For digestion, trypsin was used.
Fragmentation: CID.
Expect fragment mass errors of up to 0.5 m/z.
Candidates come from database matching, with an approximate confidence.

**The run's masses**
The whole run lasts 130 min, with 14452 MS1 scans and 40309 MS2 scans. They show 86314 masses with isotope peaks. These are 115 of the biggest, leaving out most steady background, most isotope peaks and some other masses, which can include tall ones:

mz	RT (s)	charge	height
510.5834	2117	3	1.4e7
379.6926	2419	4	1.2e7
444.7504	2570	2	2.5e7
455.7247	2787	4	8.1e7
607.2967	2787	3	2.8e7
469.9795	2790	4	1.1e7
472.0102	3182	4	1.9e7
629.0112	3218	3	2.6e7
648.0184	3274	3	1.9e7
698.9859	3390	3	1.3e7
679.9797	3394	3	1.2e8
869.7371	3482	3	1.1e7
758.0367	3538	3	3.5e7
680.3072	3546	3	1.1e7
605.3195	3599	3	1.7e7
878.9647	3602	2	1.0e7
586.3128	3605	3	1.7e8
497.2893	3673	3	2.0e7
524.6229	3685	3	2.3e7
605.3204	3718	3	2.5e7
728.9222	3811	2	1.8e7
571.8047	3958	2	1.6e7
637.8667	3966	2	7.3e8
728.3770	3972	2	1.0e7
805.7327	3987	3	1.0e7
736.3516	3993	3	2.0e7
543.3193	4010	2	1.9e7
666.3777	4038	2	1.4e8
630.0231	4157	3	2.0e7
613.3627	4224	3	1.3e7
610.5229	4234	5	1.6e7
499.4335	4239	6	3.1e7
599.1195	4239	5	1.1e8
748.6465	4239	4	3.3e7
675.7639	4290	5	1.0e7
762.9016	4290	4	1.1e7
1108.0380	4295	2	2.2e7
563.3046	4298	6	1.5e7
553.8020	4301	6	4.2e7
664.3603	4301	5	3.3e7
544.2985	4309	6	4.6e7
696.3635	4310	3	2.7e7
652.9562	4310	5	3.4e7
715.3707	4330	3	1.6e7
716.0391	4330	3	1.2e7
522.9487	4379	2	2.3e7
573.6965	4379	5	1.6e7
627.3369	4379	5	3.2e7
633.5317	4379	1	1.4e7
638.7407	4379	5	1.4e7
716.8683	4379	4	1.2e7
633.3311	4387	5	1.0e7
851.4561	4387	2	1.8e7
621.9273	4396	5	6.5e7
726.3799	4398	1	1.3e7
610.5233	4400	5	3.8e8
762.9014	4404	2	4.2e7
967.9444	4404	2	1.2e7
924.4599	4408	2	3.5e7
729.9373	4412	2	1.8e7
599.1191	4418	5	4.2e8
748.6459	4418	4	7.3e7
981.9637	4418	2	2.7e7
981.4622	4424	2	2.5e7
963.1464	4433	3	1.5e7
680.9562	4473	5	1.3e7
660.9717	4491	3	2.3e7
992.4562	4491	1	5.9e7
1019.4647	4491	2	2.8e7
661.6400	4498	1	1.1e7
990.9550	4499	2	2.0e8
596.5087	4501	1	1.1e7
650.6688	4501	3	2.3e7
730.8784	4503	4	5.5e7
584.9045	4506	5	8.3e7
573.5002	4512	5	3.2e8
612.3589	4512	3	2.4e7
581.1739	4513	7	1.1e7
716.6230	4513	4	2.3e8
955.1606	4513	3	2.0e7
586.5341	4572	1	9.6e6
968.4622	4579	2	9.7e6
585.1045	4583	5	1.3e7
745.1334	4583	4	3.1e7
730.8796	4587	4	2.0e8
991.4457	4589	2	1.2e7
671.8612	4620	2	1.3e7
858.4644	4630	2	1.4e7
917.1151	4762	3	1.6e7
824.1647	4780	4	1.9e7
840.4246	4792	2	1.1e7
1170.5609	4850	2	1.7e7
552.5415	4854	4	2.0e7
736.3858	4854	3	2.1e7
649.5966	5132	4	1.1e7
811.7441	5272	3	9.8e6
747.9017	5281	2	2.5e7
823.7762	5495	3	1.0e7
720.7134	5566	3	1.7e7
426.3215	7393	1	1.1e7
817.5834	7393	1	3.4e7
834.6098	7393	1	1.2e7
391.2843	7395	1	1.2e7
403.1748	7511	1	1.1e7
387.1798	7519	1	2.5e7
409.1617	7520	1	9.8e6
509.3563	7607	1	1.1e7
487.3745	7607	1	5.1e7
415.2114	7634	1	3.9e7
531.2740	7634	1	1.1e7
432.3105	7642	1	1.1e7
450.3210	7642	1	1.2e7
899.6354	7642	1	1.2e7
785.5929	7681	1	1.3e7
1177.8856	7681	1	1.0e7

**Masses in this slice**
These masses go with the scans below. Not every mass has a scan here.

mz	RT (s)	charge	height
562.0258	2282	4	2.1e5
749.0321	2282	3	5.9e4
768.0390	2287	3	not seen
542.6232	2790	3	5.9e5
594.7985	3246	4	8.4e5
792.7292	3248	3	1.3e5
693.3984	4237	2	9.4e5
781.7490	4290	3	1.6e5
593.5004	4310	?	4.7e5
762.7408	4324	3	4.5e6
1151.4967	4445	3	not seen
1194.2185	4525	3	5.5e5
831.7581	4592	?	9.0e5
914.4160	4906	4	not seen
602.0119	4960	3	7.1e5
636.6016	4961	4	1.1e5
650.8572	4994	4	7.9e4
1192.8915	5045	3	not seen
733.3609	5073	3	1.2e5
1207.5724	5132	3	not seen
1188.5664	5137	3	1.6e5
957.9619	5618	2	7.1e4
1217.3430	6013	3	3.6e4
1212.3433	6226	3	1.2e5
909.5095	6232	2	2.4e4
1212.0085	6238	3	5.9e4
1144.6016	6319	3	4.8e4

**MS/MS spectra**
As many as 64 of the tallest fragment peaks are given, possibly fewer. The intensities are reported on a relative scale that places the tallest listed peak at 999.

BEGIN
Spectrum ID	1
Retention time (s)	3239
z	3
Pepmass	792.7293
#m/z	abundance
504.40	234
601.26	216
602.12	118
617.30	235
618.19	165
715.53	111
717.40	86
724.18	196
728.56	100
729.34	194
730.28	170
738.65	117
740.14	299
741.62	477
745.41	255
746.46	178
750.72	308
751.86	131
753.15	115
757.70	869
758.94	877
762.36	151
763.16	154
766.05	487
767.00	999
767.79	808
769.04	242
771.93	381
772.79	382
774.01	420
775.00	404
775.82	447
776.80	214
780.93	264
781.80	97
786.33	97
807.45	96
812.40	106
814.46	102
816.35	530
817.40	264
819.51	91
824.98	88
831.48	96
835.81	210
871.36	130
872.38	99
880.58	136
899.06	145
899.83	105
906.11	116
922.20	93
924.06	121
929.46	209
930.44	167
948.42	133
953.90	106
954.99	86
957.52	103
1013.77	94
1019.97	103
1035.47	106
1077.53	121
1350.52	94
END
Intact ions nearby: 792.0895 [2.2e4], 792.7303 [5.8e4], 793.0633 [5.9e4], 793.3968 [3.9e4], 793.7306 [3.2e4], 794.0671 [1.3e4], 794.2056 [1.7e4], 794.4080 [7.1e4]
Putative IDs:
1) RDEAEKTPVGGC[Carbamidomethyl]FLAQLQSGGR (90%)
Peak annotations:
ion	m/z
b5+	601.26
y6+	617.30
b6+	729.34
y7+	745.41
b14-H2O++	771.93
y15++	774.01
b14++	780.93
b15-H2O++	807.45
b7-H2O+	812.40
y8+ or b15++	816.35
b16-H2O++	871.36
b16++	880.58
y9+	929.46
b19-H2O++	1035.47

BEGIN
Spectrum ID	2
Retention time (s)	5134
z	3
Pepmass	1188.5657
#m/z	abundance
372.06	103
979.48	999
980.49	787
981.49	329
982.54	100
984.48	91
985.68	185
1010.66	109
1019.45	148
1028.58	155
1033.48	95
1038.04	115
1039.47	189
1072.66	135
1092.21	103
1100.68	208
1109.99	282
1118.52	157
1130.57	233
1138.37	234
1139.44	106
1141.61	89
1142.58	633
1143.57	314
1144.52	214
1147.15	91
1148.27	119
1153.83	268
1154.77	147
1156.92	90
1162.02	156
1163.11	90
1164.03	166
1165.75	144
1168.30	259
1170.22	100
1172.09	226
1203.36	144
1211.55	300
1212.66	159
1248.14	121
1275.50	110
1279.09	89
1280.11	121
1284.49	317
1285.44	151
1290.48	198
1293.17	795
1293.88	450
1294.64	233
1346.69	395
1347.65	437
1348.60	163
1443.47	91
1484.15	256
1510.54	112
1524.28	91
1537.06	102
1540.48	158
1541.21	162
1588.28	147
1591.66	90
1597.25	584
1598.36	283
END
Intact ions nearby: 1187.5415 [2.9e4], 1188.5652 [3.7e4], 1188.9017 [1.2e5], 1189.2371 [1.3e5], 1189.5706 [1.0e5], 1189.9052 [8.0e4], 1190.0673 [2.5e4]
Putative IDs:
1) LYDVC[Carbamidomethyl]PHVSDSGLFFDDSYGFYPGQVLIGPAK (90%)
Peak annotations:
ion	m/z
y4+	372.06
y10+	979.48
y10+ isotope	980.49
b8+ or b17++	984.48
b19-H2O++	1100.68
b20++	1138.37
y11+	1142.58
y11+ isotope	1143.57
b21++	1211.55
y24++	1290.48
b22++	1293.17
y13+	1346.69
b13+	1443.47
b26++	1484.15
y28++	1537.06
b27++	1540.48

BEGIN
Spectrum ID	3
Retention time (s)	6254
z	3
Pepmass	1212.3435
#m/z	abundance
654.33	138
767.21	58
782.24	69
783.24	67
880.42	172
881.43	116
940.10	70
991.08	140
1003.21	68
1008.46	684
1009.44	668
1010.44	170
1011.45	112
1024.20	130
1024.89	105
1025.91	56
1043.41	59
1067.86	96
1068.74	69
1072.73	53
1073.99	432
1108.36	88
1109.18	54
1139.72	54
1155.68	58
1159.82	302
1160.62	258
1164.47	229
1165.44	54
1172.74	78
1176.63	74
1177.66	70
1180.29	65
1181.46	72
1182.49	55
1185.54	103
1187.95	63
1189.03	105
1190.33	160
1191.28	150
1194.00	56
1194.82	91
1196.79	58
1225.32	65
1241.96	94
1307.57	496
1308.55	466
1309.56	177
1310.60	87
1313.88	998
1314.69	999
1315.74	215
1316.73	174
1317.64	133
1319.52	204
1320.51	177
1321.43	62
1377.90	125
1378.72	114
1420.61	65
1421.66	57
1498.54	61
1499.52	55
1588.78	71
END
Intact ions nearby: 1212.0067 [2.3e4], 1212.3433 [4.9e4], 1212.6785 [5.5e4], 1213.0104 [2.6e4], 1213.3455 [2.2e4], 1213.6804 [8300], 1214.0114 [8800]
Putative IDs:
1) LLPMAIQIQPPNPSSPAPTLFLPSDPPLAWLLAK picked at isotope +1 (75%)
2) LLPMAIQIQ[Deamidated]PPNPSSPAPTLFLPSDPPLAWLLAK (10%)
3) something else (15%)
Either deamidation, or the instrument picked a heavier isotope.
Peak annotations under the best match:
ion	m/z
y12++	654.33
b7+	767.21
b8+	880.42
b8+ isotope	881.43
y17++	940.10
y9+ or b9+	1008.46
y19++	1024.20
b20-H2O++	1024.89
y20++	1067.86
y22++	1159.82
b22++	1164.47
b11-NH3+	1185.54
y12+	1307.57
y12+ isotope	1308.55
y25++ or b25++	1313.88
y26++	1377.90
y13+	1420.61
y13+ isotope	1421.66
y28++	1498.54

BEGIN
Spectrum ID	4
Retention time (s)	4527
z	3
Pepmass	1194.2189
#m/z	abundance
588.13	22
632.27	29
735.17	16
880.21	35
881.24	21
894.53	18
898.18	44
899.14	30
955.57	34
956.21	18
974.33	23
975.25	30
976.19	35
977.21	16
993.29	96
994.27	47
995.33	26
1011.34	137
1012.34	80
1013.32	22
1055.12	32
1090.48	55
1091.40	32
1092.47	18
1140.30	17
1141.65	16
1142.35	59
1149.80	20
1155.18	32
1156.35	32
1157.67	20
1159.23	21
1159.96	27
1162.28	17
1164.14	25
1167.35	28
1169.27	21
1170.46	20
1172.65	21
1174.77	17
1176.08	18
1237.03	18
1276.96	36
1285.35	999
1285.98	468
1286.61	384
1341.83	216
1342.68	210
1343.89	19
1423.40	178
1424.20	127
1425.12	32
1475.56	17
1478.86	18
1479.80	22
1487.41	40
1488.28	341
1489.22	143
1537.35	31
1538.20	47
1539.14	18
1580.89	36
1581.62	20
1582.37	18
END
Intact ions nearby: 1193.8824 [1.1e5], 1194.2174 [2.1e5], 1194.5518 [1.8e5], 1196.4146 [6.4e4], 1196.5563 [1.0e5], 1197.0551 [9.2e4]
Putative IDs:
1) DGSC[Carbamidomethyl]SVEYIPYEAGTYSLNVTYGGHQVPGSPFK picked at isotope +1 (90%)
Peak annotations:
ion	m/z
b6-H2O+	588.13
y6+	632.27
b8+	898.18
b8+ isotope	899.14
y18++	976.19
b9-H2O+	993.29
b9-H2O+ isotope	994.27
b9+	1011.34
b9+ isotope	1012.34
y20++	1055.12
y22++	1155.18
y24++	1285.35
y25++	1341.83
y26++	1423.40
y28++	1537.35
y29++	1580.89

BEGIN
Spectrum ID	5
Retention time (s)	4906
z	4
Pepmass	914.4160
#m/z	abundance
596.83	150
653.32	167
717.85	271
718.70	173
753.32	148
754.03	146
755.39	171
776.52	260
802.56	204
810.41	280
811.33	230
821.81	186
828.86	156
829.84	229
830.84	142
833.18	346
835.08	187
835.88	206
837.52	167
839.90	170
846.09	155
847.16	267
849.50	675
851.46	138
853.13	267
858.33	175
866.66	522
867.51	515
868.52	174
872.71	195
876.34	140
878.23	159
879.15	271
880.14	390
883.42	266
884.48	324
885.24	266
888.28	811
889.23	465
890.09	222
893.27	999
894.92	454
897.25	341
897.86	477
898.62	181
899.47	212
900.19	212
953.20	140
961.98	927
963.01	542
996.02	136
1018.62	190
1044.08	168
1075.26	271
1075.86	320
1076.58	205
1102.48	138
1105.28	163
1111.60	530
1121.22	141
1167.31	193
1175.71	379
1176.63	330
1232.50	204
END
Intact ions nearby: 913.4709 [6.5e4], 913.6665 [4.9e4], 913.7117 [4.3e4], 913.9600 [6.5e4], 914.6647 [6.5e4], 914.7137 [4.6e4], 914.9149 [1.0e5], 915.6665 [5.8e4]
Putative IDs: unassigned

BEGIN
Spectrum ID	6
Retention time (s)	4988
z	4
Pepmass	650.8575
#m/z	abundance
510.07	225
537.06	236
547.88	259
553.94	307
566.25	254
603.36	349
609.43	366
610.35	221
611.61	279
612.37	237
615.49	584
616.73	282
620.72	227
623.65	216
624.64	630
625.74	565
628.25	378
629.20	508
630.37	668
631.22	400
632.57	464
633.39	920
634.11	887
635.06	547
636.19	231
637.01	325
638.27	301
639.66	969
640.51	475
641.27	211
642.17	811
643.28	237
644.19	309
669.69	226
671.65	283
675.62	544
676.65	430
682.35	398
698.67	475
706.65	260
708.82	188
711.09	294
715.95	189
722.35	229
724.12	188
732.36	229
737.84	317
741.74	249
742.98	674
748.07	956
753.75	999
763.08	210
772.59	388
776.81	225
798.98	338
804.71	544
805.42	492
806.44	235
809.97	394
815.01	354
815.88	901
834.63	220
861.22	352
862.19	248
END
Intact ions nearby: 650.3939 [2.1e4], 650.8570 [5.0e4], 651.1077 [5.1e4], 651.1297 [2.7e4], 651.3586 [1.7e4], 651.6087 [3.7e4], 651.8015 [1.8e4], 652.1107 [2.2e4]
Putative IDs: none found

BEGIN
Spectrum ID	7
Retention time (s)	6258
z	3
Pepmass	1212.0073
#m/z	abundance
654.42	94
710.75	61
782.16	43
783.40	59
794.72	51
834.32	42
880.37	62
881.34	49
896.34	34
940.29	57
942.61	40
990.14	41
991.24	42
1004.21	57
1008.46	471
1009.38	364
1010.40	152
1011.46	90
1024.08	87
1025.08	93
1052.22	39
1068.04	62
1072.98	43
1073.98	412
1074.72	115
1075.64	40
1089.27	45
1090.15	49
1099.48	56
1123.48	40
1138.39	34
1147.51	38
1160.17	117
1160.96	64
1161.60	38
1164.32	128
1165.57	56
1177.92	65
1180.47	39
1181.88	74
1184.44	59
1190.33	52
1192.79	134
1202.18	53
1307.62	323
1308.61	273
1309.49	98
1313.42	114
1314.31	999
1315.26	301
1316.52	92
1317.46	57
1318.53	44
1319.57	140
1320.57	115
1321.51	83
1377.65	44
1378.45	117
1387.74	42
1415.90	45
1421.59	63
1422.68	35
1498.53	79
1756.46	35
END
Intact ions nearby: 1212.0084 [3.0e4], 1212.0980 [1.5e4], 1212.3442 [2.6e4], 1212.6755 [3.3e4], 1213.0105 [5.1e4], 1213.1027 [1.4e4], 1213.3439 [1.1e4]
Putative IDs:
1) LLPMAIQIQPPNPSSPAPTLFLPSDPPLAWLLAK (90%)
Peak annotations:
ion	m/z
y12++	654.42
b8+	880.37
y9+ or b9+	1008.46
y19++	1024.08
b20-H2O++	1025.08
y10+	1123.48
b22++	1164.32
y12+	1307.62
y12+ isotope	1308.61
y25++ or b25++	1313.42
b12+	1316.52
b12+ isotope	1317.46
y26++	1377.65

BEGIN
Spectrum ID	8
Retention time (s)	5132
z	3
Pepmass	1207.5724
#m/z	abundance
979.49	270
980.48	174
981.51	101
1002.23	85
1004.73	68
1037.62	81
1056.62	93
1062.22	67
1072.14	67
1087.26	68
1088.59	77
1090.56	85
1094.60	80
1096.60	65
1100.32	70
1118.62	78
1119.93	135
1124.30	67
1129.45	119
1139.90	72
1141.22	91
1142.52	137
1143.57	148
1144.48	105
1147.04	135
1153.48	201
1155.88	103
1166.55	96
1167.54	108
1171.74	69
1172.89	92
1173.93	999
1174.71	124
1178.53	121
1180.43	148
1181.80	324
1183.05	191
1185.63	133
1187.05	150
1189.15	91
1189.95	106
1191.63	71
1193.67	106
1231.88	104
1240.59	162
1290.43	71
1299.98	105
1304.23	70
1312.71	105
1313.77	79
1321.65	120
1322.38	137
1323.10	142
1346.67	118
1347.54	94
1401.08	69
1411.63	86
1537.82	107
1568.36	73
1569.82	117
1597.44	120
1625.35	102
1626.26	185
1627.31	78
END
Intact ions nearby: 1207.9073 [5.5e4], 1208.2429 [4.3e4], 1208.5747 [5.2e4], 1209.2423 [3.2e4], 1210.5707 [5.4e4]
Putative IDs:
1) [Carbamidomethyl]-LYDVC[Carbamidomethyl]PHVSDSGLFFDDSYGFYPGQVLIGPAK (25%)
2) something else (75%)
Peak annotations:
ion	m/z
y10+	979.49
y10+ isotope	980.48
b18++	1056.62
y30+++	1096.60
y11+	1142.52
b20++	1166.55
y24++	1290.43
b22++	1321.65
y13+	1346.67
y13+ isotope	1347.54
b28++	1625.35

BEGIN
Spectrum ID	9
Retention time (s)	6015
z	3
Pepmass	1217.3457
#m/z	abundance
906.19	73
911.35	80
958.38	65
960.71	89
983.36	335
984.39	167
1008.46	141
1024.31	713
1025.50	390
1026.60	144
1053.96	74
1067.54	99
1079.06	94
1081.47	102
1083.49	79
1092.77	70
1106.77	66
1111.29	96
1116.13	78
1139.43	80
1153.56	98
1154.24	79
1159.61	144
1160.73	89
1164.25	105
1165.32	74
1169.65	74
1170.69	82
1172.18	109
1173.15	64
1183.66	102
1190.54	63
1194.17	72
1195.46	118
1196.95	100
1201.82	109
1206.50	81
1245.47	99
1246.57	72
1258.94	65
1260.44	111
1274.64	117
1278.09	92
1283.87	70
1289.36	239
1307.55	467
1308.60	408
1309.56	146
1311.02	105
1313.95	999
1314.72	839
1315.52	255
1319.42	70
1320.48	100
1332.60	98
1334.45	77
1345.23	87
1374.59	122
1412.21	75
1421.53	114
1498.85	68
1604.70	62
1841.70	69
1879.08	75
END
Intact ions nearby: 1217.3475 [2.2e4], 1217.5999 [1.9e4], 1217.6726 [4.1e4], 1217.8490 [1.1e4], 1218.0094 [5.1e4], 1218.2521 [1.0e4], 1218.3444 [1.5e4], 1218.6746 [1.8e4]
Against scan 7, this peptide measures about 16.02 Da heavier. The peaks in common include scan 7's y12+. Moved by the same mass, divided by the ion's charge: scan 7's b12+ to 1332.60, b22++ to 1172.18.
Putative IDs:
1) LLPM[Oxidation]AIQIQPPNPSSPAPTLFLPSDPPLAWLLAK (60%)
2) something else (40%)
Peak annotations:
ion	m/z
y8+	911.35
y9+	1008.46
b9+ or y19++	1024.31
y20++	1067.54
y21++	1111.29
y22++	1159.61
b22++	1172.18
a11+	1190.54
y12+	1307.55
y12+ isotope	1308.60
y25++	1313.95
b12+	1332.60
y17+	1879.08

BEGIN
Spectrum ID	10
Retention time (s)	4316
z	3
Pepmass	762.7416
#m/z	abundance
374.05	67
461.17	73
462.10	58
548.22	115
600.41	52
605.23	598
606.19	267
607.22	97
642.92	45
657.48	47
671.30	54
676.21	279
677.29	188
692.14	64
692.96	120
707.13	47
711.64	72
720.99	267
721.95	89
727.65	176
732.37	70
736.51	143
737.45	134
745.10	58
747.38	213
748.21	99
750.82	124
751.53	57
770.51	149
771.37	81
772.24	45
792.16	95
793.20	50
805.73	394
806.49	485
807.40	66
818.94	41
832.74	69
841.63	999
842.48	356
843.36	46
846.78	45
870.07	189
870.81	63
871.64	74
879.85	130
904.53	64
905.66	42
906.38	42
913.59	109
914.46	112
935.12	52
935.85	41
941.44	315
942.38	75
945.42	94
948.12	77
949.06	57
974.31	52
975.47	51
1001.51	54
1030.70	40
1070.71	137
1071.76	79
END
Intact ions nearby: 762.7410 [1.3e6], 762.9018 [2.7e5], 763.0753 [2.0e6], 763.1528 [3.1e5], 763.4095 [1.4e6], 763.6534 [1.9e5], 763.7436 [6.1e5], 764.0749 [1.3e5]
Putative IDs:
1) VAFTGSTEVGHLIQVAAGSSNLK (99%)
Peak annotations:
ion	m/z
y4+	461.17
y5+	548.22
b12++	600.41
y6+	605.23
y6+ isotope	606.19
y7+	676.21
b14++	720.99
y8+ or y15++	747.38
b15++	770.51
b16++	805.73
b17++	841.63
b18++	870.07
b19++	913.59
y10+	974.31
b22++	1070.71

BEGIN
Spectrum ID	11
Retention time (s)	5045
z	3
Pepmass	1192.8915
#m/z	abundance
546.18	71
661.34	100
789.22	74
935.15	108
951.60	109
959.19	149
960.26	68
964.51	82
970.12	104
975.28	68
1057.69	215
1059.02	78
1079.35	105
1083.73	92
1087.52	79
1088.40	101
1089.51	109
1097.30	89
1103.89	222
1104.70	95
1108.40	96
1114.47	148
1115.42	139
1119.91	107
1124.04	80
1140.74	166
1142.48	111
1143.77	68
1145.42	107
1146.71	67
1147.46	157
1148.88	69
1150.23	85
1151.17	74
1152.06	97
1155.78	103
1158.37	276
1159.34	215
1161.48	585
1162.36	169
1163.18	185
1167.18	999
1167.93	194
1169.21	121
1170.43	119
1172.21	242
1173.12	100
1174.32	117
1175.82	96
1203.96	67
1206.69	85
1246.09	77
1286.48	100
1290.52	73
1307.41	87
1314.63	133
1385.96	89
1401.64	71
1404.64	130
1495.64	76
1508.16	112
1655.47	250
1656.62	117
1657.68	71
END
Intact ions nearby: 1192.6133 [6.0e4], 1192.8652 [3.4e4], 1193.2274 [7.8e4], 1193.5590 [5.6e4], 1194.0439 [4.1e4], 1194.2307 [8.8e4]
Putative IDs:
1) VVTTFDSAQGTVGSLLVDEYYNEEGLQN[Deamidated]GEGQR (85%)
2) something else (15%)
Peak annotations:
ion	m/z
y5+	546.18
y6+	661.34
y16++ or b19-H2O++	951.60
y18++	1057.69
y10+	1088.40
b11-H2O+	1089.51
y19++ or b21-H2O++	1114.47
b21++	1124.04
b12+	1206.69
y23++	1286.48
y24++ or y12-NH3+	1314.63

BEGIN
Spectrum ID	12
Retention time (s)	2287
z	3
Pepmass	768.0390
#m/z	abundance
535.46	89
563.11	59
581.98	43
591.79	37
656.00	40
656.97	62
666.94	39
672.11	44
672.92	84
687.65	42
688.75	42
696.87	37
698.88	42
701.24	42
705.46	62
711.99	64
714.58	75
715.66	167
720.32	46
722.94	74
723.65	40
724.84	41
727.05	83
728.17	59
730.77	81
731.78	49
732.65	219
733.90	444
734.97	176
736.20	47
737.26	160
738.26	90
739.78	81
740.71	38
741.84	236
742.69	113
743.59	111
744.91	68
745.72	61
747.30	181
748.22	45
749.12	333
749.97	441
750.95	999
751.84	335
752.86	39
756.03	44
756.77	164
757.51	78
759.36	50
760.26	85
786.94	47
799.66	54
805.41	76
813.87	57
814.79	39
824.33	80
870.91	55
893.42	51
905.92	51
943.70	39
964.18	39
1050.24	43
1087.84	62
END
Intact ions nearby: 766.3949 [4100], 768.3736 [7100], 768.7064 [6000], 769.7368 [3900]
Putative IDs:
1) [Carbamidomethyl]-RQAQQERDELADEIANSSGK (35%)
2) something else (65%)
Peak annotations:
ion	m/z
b8++	535.46
b12++	749.12
y8+	805.41

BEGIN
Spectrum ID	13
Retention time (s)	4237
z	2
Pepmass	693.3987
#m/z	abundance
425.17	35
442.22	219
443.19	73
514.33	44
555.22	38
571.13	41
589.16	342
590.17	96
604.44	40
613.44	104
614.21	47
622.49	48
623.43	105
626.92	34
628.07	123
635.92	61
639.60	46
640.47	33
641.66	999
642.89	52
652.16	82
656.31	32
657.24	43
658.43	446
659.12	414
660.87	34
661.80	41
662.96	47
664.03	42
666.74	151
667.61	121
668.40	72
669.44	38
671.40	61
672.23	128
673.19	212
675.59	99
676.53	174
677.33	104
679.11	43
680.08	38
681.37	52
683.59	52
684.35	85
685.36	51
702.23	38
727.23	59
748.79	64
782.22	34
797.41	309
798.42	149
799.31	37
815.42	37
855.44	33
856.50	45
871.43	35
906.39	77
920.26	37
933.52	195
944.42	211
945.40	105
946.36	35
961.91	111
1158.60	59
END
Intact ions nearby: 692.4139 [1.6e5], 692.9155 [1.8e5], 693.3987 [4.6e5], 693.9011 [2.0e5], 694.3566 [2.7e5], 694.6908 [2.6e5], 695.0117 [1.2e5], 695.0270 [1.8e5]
Putative IDs:
1) [Carbamidomethyl]-RFLDLLEPLGR (20%)
2) RFLD[Carbamidomethyl]LLEPLGR (10%)
3) something else (70%)
Positional isomers that this scan does not fully resolve.
Peak annotations under the best match:
ion	m/z
y4-NH3+	425.17
y4+	442.22
y4+ isotope	443.19
b4+	589.16
b4+ isotope	590.17
b5+	702.23
y7+	797.41
b6+	815.42
b7+	944.42
b7+ isotope	945.40

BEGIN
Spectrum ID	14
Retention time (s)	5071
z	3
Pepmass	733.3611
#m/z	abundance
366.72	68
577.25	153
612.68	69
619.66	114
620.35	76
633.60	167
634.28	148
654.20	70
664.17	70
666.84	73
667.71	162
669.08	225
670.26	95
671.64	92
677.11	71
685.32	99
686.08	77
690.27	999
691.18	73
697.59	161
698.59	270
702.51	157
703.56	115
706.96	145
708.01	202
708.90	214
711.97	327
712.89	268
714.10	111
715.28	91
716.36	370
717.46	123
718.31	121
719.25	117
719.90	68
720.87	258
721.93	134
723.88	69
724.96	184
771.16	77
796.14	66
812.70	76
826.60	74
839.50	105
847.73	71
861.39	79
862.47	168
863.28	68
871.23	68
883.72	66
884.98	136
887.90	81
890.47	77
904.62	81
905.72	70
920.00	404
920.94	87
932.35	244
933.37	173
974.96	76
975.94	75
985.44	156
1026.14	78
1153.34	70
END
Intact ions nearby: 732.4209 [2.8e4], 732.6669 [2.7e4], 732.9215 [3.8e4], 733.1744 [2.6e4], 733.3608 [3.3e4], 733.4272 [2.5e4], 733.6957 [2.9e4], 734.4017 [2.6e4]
Putative IDs:
1) LDYESMEREIAEPLFDLK (90%)
Peak annotations:
ion	m/z
y6++	366.72
b9++	577.25
b10++	634.28
b12-H2O++	724.96
y13++	796.14
y7+	861.39
y8+	932.35
y8+ isotope	933.37
y16++	985.44
b9+	1153.34

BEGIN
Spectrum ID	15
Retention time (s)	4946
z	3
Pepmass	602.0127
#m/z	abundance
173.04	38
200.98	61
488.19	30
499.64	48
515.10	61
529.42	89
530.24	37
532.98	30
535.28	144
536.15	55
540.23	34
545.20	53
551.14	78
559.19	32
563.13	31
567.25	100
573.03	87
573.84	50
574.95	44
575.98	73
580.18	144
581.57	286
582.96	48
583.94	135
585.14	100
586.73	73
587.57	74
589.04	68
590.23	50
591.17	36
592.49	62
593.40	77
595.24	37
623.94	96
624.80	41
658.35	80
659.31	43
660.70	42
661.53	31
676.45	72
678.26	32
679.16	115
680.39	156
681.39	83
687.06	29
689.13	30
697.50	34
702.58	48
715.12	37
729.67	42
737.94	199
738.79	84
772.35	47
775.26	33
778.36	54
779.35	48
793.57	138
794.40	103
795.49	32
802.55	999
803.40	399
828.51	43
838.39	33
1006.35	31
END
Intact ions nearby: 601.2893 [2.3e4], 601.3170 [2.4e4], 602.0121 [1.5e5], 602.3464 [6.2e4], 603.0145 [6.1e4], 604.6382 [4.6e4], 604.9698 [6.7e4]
Putative IDs:
1) SIEDLLKNIVKEQFK (99%)
Peak annotations:
ion	m/z
a2+	173.04
b2+	200.98
y13+++	535.28
b5-H2O+	540.23
y4+	551.14
y9++ or y14-H2O+++	567.25
y14+++	573.03
y10++	623.94
y5+	679.16
y11++	680.39
y12++	737.94
y6+	778.36
y13-H2O++	793.57
y13++	802.55

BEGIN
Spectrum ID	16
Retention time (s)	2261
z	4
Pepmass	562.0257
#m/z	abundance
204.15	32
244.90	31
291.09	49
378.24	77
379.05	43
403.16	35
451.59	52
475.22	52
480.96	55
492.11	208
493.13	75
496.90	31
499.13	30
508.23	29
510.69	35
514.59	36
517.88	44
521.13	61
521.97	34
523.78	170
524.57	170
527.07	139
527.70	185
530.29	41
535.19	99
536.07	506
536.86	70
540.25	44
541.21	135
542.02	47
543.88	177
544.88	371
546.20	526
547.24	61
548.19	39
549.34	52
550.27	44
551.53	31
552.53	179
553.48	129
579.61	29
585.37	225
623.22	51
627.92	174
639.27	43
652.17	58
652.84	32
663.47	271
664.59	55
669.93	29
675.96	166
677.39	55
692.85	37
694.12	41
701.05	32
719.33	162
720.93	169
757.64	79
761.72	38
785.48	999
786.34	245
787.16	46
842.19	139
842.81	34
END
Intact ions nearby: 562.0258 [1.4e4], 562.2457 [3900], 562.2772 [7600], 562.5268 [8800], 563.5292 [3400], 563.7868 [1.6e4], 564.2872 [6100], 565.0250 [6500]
Putative IDs:
1) RQAQQERDELADEIANSSGK (99%)
Peak annotations:
ion	m/z
y2+	204.15
y3+	291.09
y4+	378.24
y5+	492.11
y5+ isotope	493.13
y11-H2O++	543.88
y6-NH3+	546.20
y6-NH3+ isotope	547.24
y11++	552.53
b15+++	585.37
b10++	627.92
b11++	663.47
b12++	720.93
b13++	785.48
b14++	842.19

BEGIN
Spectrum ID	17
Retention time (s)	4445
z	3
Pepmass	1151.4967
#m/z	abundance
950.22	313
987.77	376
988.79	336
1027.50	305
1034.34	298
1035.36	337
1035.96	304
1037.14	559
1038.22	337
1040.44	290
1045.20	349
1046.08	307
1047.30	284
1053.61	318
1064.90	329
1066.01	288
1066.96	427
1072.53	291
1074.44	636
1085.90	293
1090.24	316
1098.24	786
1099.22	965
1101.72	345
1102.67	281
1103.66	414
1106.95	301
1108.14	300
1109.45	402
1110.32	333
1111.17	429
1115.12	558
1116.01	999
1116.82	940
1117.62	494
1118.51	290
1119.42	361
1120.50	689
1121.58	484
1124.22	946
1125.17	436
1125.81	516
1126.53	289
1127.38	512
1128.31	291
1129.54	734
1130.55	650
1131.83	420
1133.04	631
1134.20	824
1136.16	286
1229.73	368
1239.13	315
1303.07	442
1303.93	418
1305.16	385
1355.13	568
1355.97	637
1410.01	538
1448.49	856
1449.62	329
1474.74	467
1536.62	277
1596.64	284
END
Putative IDs:
1) DN[Deamidated]LTLWTSDMQGDGEEQNKEALQDVEDENQ (15%)
2) DNLTLWTSDMQ[Deamidated]GDGEEQNKEALQDVEDENQ (10%)
3) DNLTLWTSDMQGDGEEQN[Deamidated]KEALQDVEDENQ (10%)
4) DNLTLWTSDMQGDGEEQNKEALQDVEDENQ picked at isotope +1 (10%)
5) something else (55%)
Peak annotations under the best match:
ion	m/z
y9-NH3+	1072.53
b22++	1239.13
b23++	1303.07
y24++	1355.13
y25++	1448.49
b26++	1474.74
b28++	1596.64

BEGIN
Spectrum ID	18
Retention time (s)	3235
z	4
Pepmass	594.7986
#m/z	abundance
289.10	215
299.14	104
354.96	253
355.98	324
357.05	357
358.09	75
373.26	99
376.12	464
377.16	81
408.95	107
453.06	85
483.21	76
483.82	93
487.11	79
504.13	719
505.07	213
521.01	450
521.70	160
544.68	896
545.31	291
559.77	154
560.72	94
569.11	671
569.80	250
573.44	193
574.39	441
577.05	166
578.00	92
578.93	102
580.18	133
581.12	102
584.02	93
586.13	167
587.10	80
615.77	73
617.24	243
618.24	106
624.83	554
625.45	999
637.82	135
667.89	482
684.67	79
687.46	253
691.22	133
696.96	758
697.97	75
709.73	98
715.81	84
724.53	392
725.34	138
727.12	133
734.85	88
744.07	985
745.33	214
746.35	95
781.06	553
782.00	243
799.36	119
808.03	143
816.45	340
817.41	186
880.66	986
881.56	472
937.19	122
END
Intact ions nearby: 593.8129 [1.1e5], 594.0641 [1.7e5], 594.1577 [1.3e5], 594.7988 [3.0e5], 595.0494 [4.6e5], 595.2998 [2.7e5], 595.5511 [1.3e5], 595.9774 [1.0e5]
Same neutral mass as scan 1, in a different charge state and at about the same time. The peaks in common include that scan's b14++, b16++, y6+ and y7+.
Putative IDs:
1) RDEAEKTPVGGC[Carbamidomethyl]FLAQLQSGGR (90%)
Peak annotations:
ion	m/z
y3+	289.10
y7++ or a3+	373.26
y4+	376.12
y4+ isotope	377.16
b13+++	483.21
y5-NH3+	487.11
y5+	504.13
y5+ isotope	505.07
b14+++	521.01
b15+++	544.68
y6+	617.24
y6+ isotope	618.24
b18+++	667.89
b19+++	696.96
b13++	724.53
y7+	745.33
y7+ isotope	746.35
b14++	781.06
y8-NH3+	799.36
y8+ or b15++	816.45
b16++	880.66
b17++	937.19

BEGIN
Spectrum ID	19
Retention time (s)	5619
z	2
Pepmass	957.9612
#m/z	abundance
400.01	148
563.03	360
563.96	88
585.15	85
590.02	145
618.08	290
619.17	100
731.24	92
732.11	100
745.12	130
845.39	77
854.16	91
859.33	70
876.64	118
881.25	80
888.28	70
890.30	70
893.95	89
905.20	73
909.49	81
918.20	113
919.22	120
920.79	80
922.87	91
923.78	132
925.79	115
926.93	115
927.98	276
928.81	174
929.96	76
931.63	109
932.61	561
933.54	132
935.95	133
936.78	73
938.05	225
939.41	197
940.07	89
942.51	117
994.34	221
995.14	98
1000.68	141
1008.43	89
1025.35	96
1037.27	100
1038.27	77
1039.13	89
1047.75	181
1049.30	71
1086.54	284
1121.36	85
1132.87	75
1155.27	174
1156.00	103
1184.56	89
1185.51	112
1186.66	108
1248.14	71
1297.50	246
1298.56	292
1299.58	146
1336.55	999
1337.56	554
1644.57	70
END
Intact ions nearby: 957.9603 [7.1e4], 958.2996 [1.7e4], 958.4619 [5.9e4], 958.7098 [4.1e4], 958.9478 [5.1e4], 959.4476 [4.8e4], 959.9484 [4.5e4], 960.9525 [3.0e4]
Putative IDs: not identified

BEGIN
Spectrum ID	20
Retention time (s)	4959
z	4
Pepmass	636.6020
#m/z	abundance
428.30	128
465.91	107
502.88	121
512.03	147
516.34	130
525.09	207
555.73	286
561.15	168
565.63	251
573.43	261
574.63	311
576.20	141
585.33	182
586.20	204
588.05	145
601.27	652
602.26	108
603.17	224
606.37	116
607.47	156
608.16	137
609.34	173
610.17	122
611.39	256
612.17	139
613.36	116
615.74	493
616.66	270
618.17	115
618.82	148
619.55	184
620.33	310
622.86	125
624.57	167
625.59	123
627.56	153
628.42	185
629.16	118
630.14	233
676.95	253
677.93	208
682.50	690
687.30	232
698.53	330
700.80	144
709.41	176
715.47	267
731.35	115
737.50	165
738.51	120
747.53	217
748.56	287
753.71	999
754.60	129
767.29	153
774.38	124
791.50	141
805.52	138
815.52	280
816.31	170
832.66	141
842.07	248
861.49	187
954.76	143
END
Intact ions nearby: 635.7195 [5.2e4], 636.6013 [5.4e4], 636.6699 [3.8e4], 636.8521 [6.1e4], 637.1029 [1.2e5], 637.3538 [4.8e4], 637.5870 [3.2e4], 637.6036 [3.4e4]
Putative IDs:
1) VWNVHSVLNVLHSLVDKSNINR (99%)
Peak annotations:
ion	m/z
y4+	516.34
y15+++ or b10++	574.63
y18+++	682.50
y12++	698.53
y6+	731.35
y20+++	753.71
y15++	861.49
y17++	954.76

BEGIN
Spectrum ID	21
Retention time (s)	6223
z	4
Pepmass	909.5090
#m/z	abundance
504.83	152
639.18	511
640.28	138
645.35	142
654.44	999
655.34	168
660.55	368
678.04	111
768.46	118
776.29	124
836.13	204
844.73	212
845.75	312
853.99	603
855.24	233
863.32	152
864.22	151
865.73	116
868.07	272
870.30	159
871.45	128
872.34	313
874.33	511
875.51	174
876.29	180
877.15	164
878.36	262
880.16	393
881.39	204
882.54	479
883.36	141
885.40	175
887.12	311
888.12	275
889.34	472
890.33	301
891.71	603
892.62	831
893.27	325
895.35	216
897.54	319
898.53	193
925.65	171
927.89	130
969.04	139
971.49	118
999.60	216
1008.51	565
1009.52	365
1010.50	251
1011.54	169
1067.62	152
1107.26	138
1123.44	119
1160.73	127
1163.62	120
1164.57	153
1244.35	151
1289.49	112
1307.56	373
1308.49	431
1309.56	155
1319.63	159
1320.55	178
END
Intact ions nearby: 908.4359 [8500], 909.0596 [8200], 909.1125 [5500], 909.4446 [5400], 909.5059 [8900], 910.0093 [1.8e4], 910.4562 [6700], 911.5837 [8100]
Putative IDs:
1) LLPMAIQIQPPNPSSPAPTLFLPSDPPLAWLLAK picked at isotope +1 (40%)
2) LLPMAIQ[Deamidated]IQPPNPSSPAPTLFLPSDPPLAWLLAK (15%)
3) something else (45%)
Either deamidation, or the instrument picked a heavier isotope.
Peak annotations under the best match:
ion	m/z
y9++ or b9++	504.83
b6+	639.18
b6+ isotope	640.28
y12++	654.44
b8-NH3+	863.32
b17++	878.36
y9+	1008.51
y9+ isotope	1009.52
y20++	1067.62
y10+	1123.44
y12-H2O+	1289.49
y12+	1307.56

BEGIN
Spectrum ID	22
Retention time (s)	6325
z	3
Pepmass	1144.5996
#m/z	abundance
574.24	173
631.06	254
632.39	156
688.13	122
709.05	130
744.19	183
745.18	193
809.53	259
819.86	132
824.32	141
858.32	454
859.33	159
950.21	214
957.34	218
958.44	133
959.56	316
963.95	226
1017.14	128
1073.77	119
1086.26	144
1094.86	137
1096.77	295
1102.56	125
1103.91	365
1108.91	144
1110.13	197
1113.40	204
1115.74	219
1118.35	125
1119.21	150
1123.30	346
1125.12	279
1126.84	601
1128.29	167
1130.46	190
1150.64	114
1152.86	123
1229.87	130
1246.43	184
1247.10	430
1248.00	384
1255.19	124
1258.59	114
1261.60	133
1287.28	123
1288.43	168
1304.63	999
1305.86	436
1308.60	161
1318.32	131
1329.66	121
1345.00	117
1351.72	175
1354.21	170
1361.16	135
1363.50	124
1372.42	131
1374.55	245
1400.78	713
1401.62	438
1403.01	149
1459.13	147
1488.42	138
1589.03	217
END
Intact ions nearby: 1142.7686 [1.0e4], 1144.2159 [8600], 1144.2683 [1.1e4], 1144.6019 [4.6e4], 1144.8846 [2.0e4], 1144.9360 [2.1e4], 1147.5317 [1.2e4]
Putative IDs:
1) LTPFTVSENLNLALNSASAIGC[Carbamidomethyl]TVVNIGAQDLK picked at isotope +1 (30%)
2) LTPFTVSENLNLALNSASAIGC[Carbamidomethyl]TVVN[Deamidated]IGAQDLK (25%)
3) LTPFTVSENLNLALN[Deamidated]SASAIGC[Carbamidomethyl]TVVNIGAQDLK (15%)
4) something else (30%)
Peak annotations under the best match:
ion	m/z
y5+	574.24
y6+	631.06
y7+	744.19
y8+	858.32
y8+ isotope	859.33
y9+	957.34
y9+ isotope	958.44
y19++	959.56
b10+	1102.56
b25++	1287.28
b12+	1329.66
y13+	1374.55
b27++ or b13+	1400.78

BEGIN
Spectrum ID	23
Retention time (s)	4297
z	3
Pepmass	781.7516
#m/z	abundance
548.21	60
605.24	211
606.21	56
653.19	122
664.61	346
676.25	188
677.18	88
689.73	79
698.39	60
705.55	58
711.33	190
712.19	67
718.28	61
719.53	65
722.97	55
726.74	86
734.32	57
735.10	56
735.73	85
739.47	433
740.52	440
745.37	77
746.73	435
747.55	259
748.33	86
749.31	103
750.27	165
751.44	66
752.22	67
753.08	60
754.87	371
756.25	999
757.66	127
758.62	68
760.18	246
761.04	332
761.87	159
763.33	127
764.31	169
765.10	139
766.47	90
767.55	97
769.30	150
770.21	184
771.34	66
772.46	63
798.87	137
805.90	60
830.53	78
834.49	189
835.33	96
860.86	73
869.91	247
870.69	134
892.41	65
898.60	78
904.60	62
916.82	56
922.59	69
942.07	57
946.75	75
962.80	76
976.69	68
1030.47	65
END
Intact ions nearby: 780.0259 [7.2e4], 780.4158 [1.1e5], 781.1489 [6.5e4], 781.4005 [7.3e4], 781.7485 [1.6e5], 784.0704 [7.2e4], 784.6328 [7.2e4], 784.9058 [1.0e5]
Putative IDs: no reliable match

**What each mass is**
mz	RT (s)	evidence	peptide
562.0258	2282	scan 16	RQAQQERDELADEIANSSGK
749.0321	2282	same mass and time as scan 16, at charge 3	RQAQQERDELADEIANSSGK
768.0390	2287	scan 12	[Carbamidomethyl]-RQAQQERDELADEIANSSGK (only a guess)
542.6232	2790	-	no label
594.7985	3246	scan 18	RDEAEKTPVGGC[Carbamidomethyl]FLAQLQSGGR
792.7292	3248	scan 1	RDEAEKTPVGGC[Carbamidomethyl]FLAQLQSGGR
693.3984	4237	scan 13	[Carbamidomethyl]-RFLDLLEPLGR (only a guess)
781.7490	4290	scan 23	no label
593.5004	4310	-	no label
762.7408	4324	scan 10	VAFTGSTEVGHLIQVAAGSSNLK
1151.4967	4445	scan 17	DN[Deamidated]LTLWTSDMQGDGEEQNKEALQDVEDENQ (only a guess)
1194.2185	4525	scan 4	DGSC[Carbamidomethyl]SVEYIPYEAGTYSLNVTYGGHQVPGSPFK picked at isotope +1
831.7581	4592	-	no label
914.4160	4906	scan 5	no label
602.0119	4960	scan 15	SIEDLLKNIVKEQFK
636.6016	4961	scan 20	VWNVHSVLNVLHSLVDKSNINR
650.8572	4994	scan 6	no label
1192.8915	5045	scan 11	VVTTFDSAQGTVGSLLVDEYYNEEGLQN[Deamidated]GEGQR
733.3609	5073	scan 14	LDYESMEREIAEPLFDLK
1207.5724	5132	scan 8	[Carbamidomethyl]-LYDVC[Carbamidomethyl]PHVSDSGLFFDDSYGFYPGQVLIGPAK (only a guess)
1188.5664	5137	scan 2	LYDVC[Carbamidomethyl]PHVSDSGLFFDDSYGFYPGQVLIGPAK
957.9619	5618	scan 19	no label
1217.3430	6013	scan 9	LLPM[Oxidation]AIQIQPPNPSSPAPTLFLPSDPPLAWLLAK (uncertain)
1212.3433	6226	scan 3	LLPMAIQIQPPNPSSPAPTLFLPSDPPLAWLLAK picked at isotope +1 (uncertain)
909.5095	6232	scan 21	LLPMAIQIQPPNPSSPAPTLFLPSDPPLAWLLAK picked at isotope +1 (only a guess)
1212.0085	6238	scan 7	LLPMAIQIQPPNPSSPAPTLFLPSDPPLAWLLAK
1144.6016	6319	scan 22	LTPFTVSENLNLALNSASAIGC[Carbamidomethyl]TVVNIGAQDLK picked at isotope +1 (only a guess)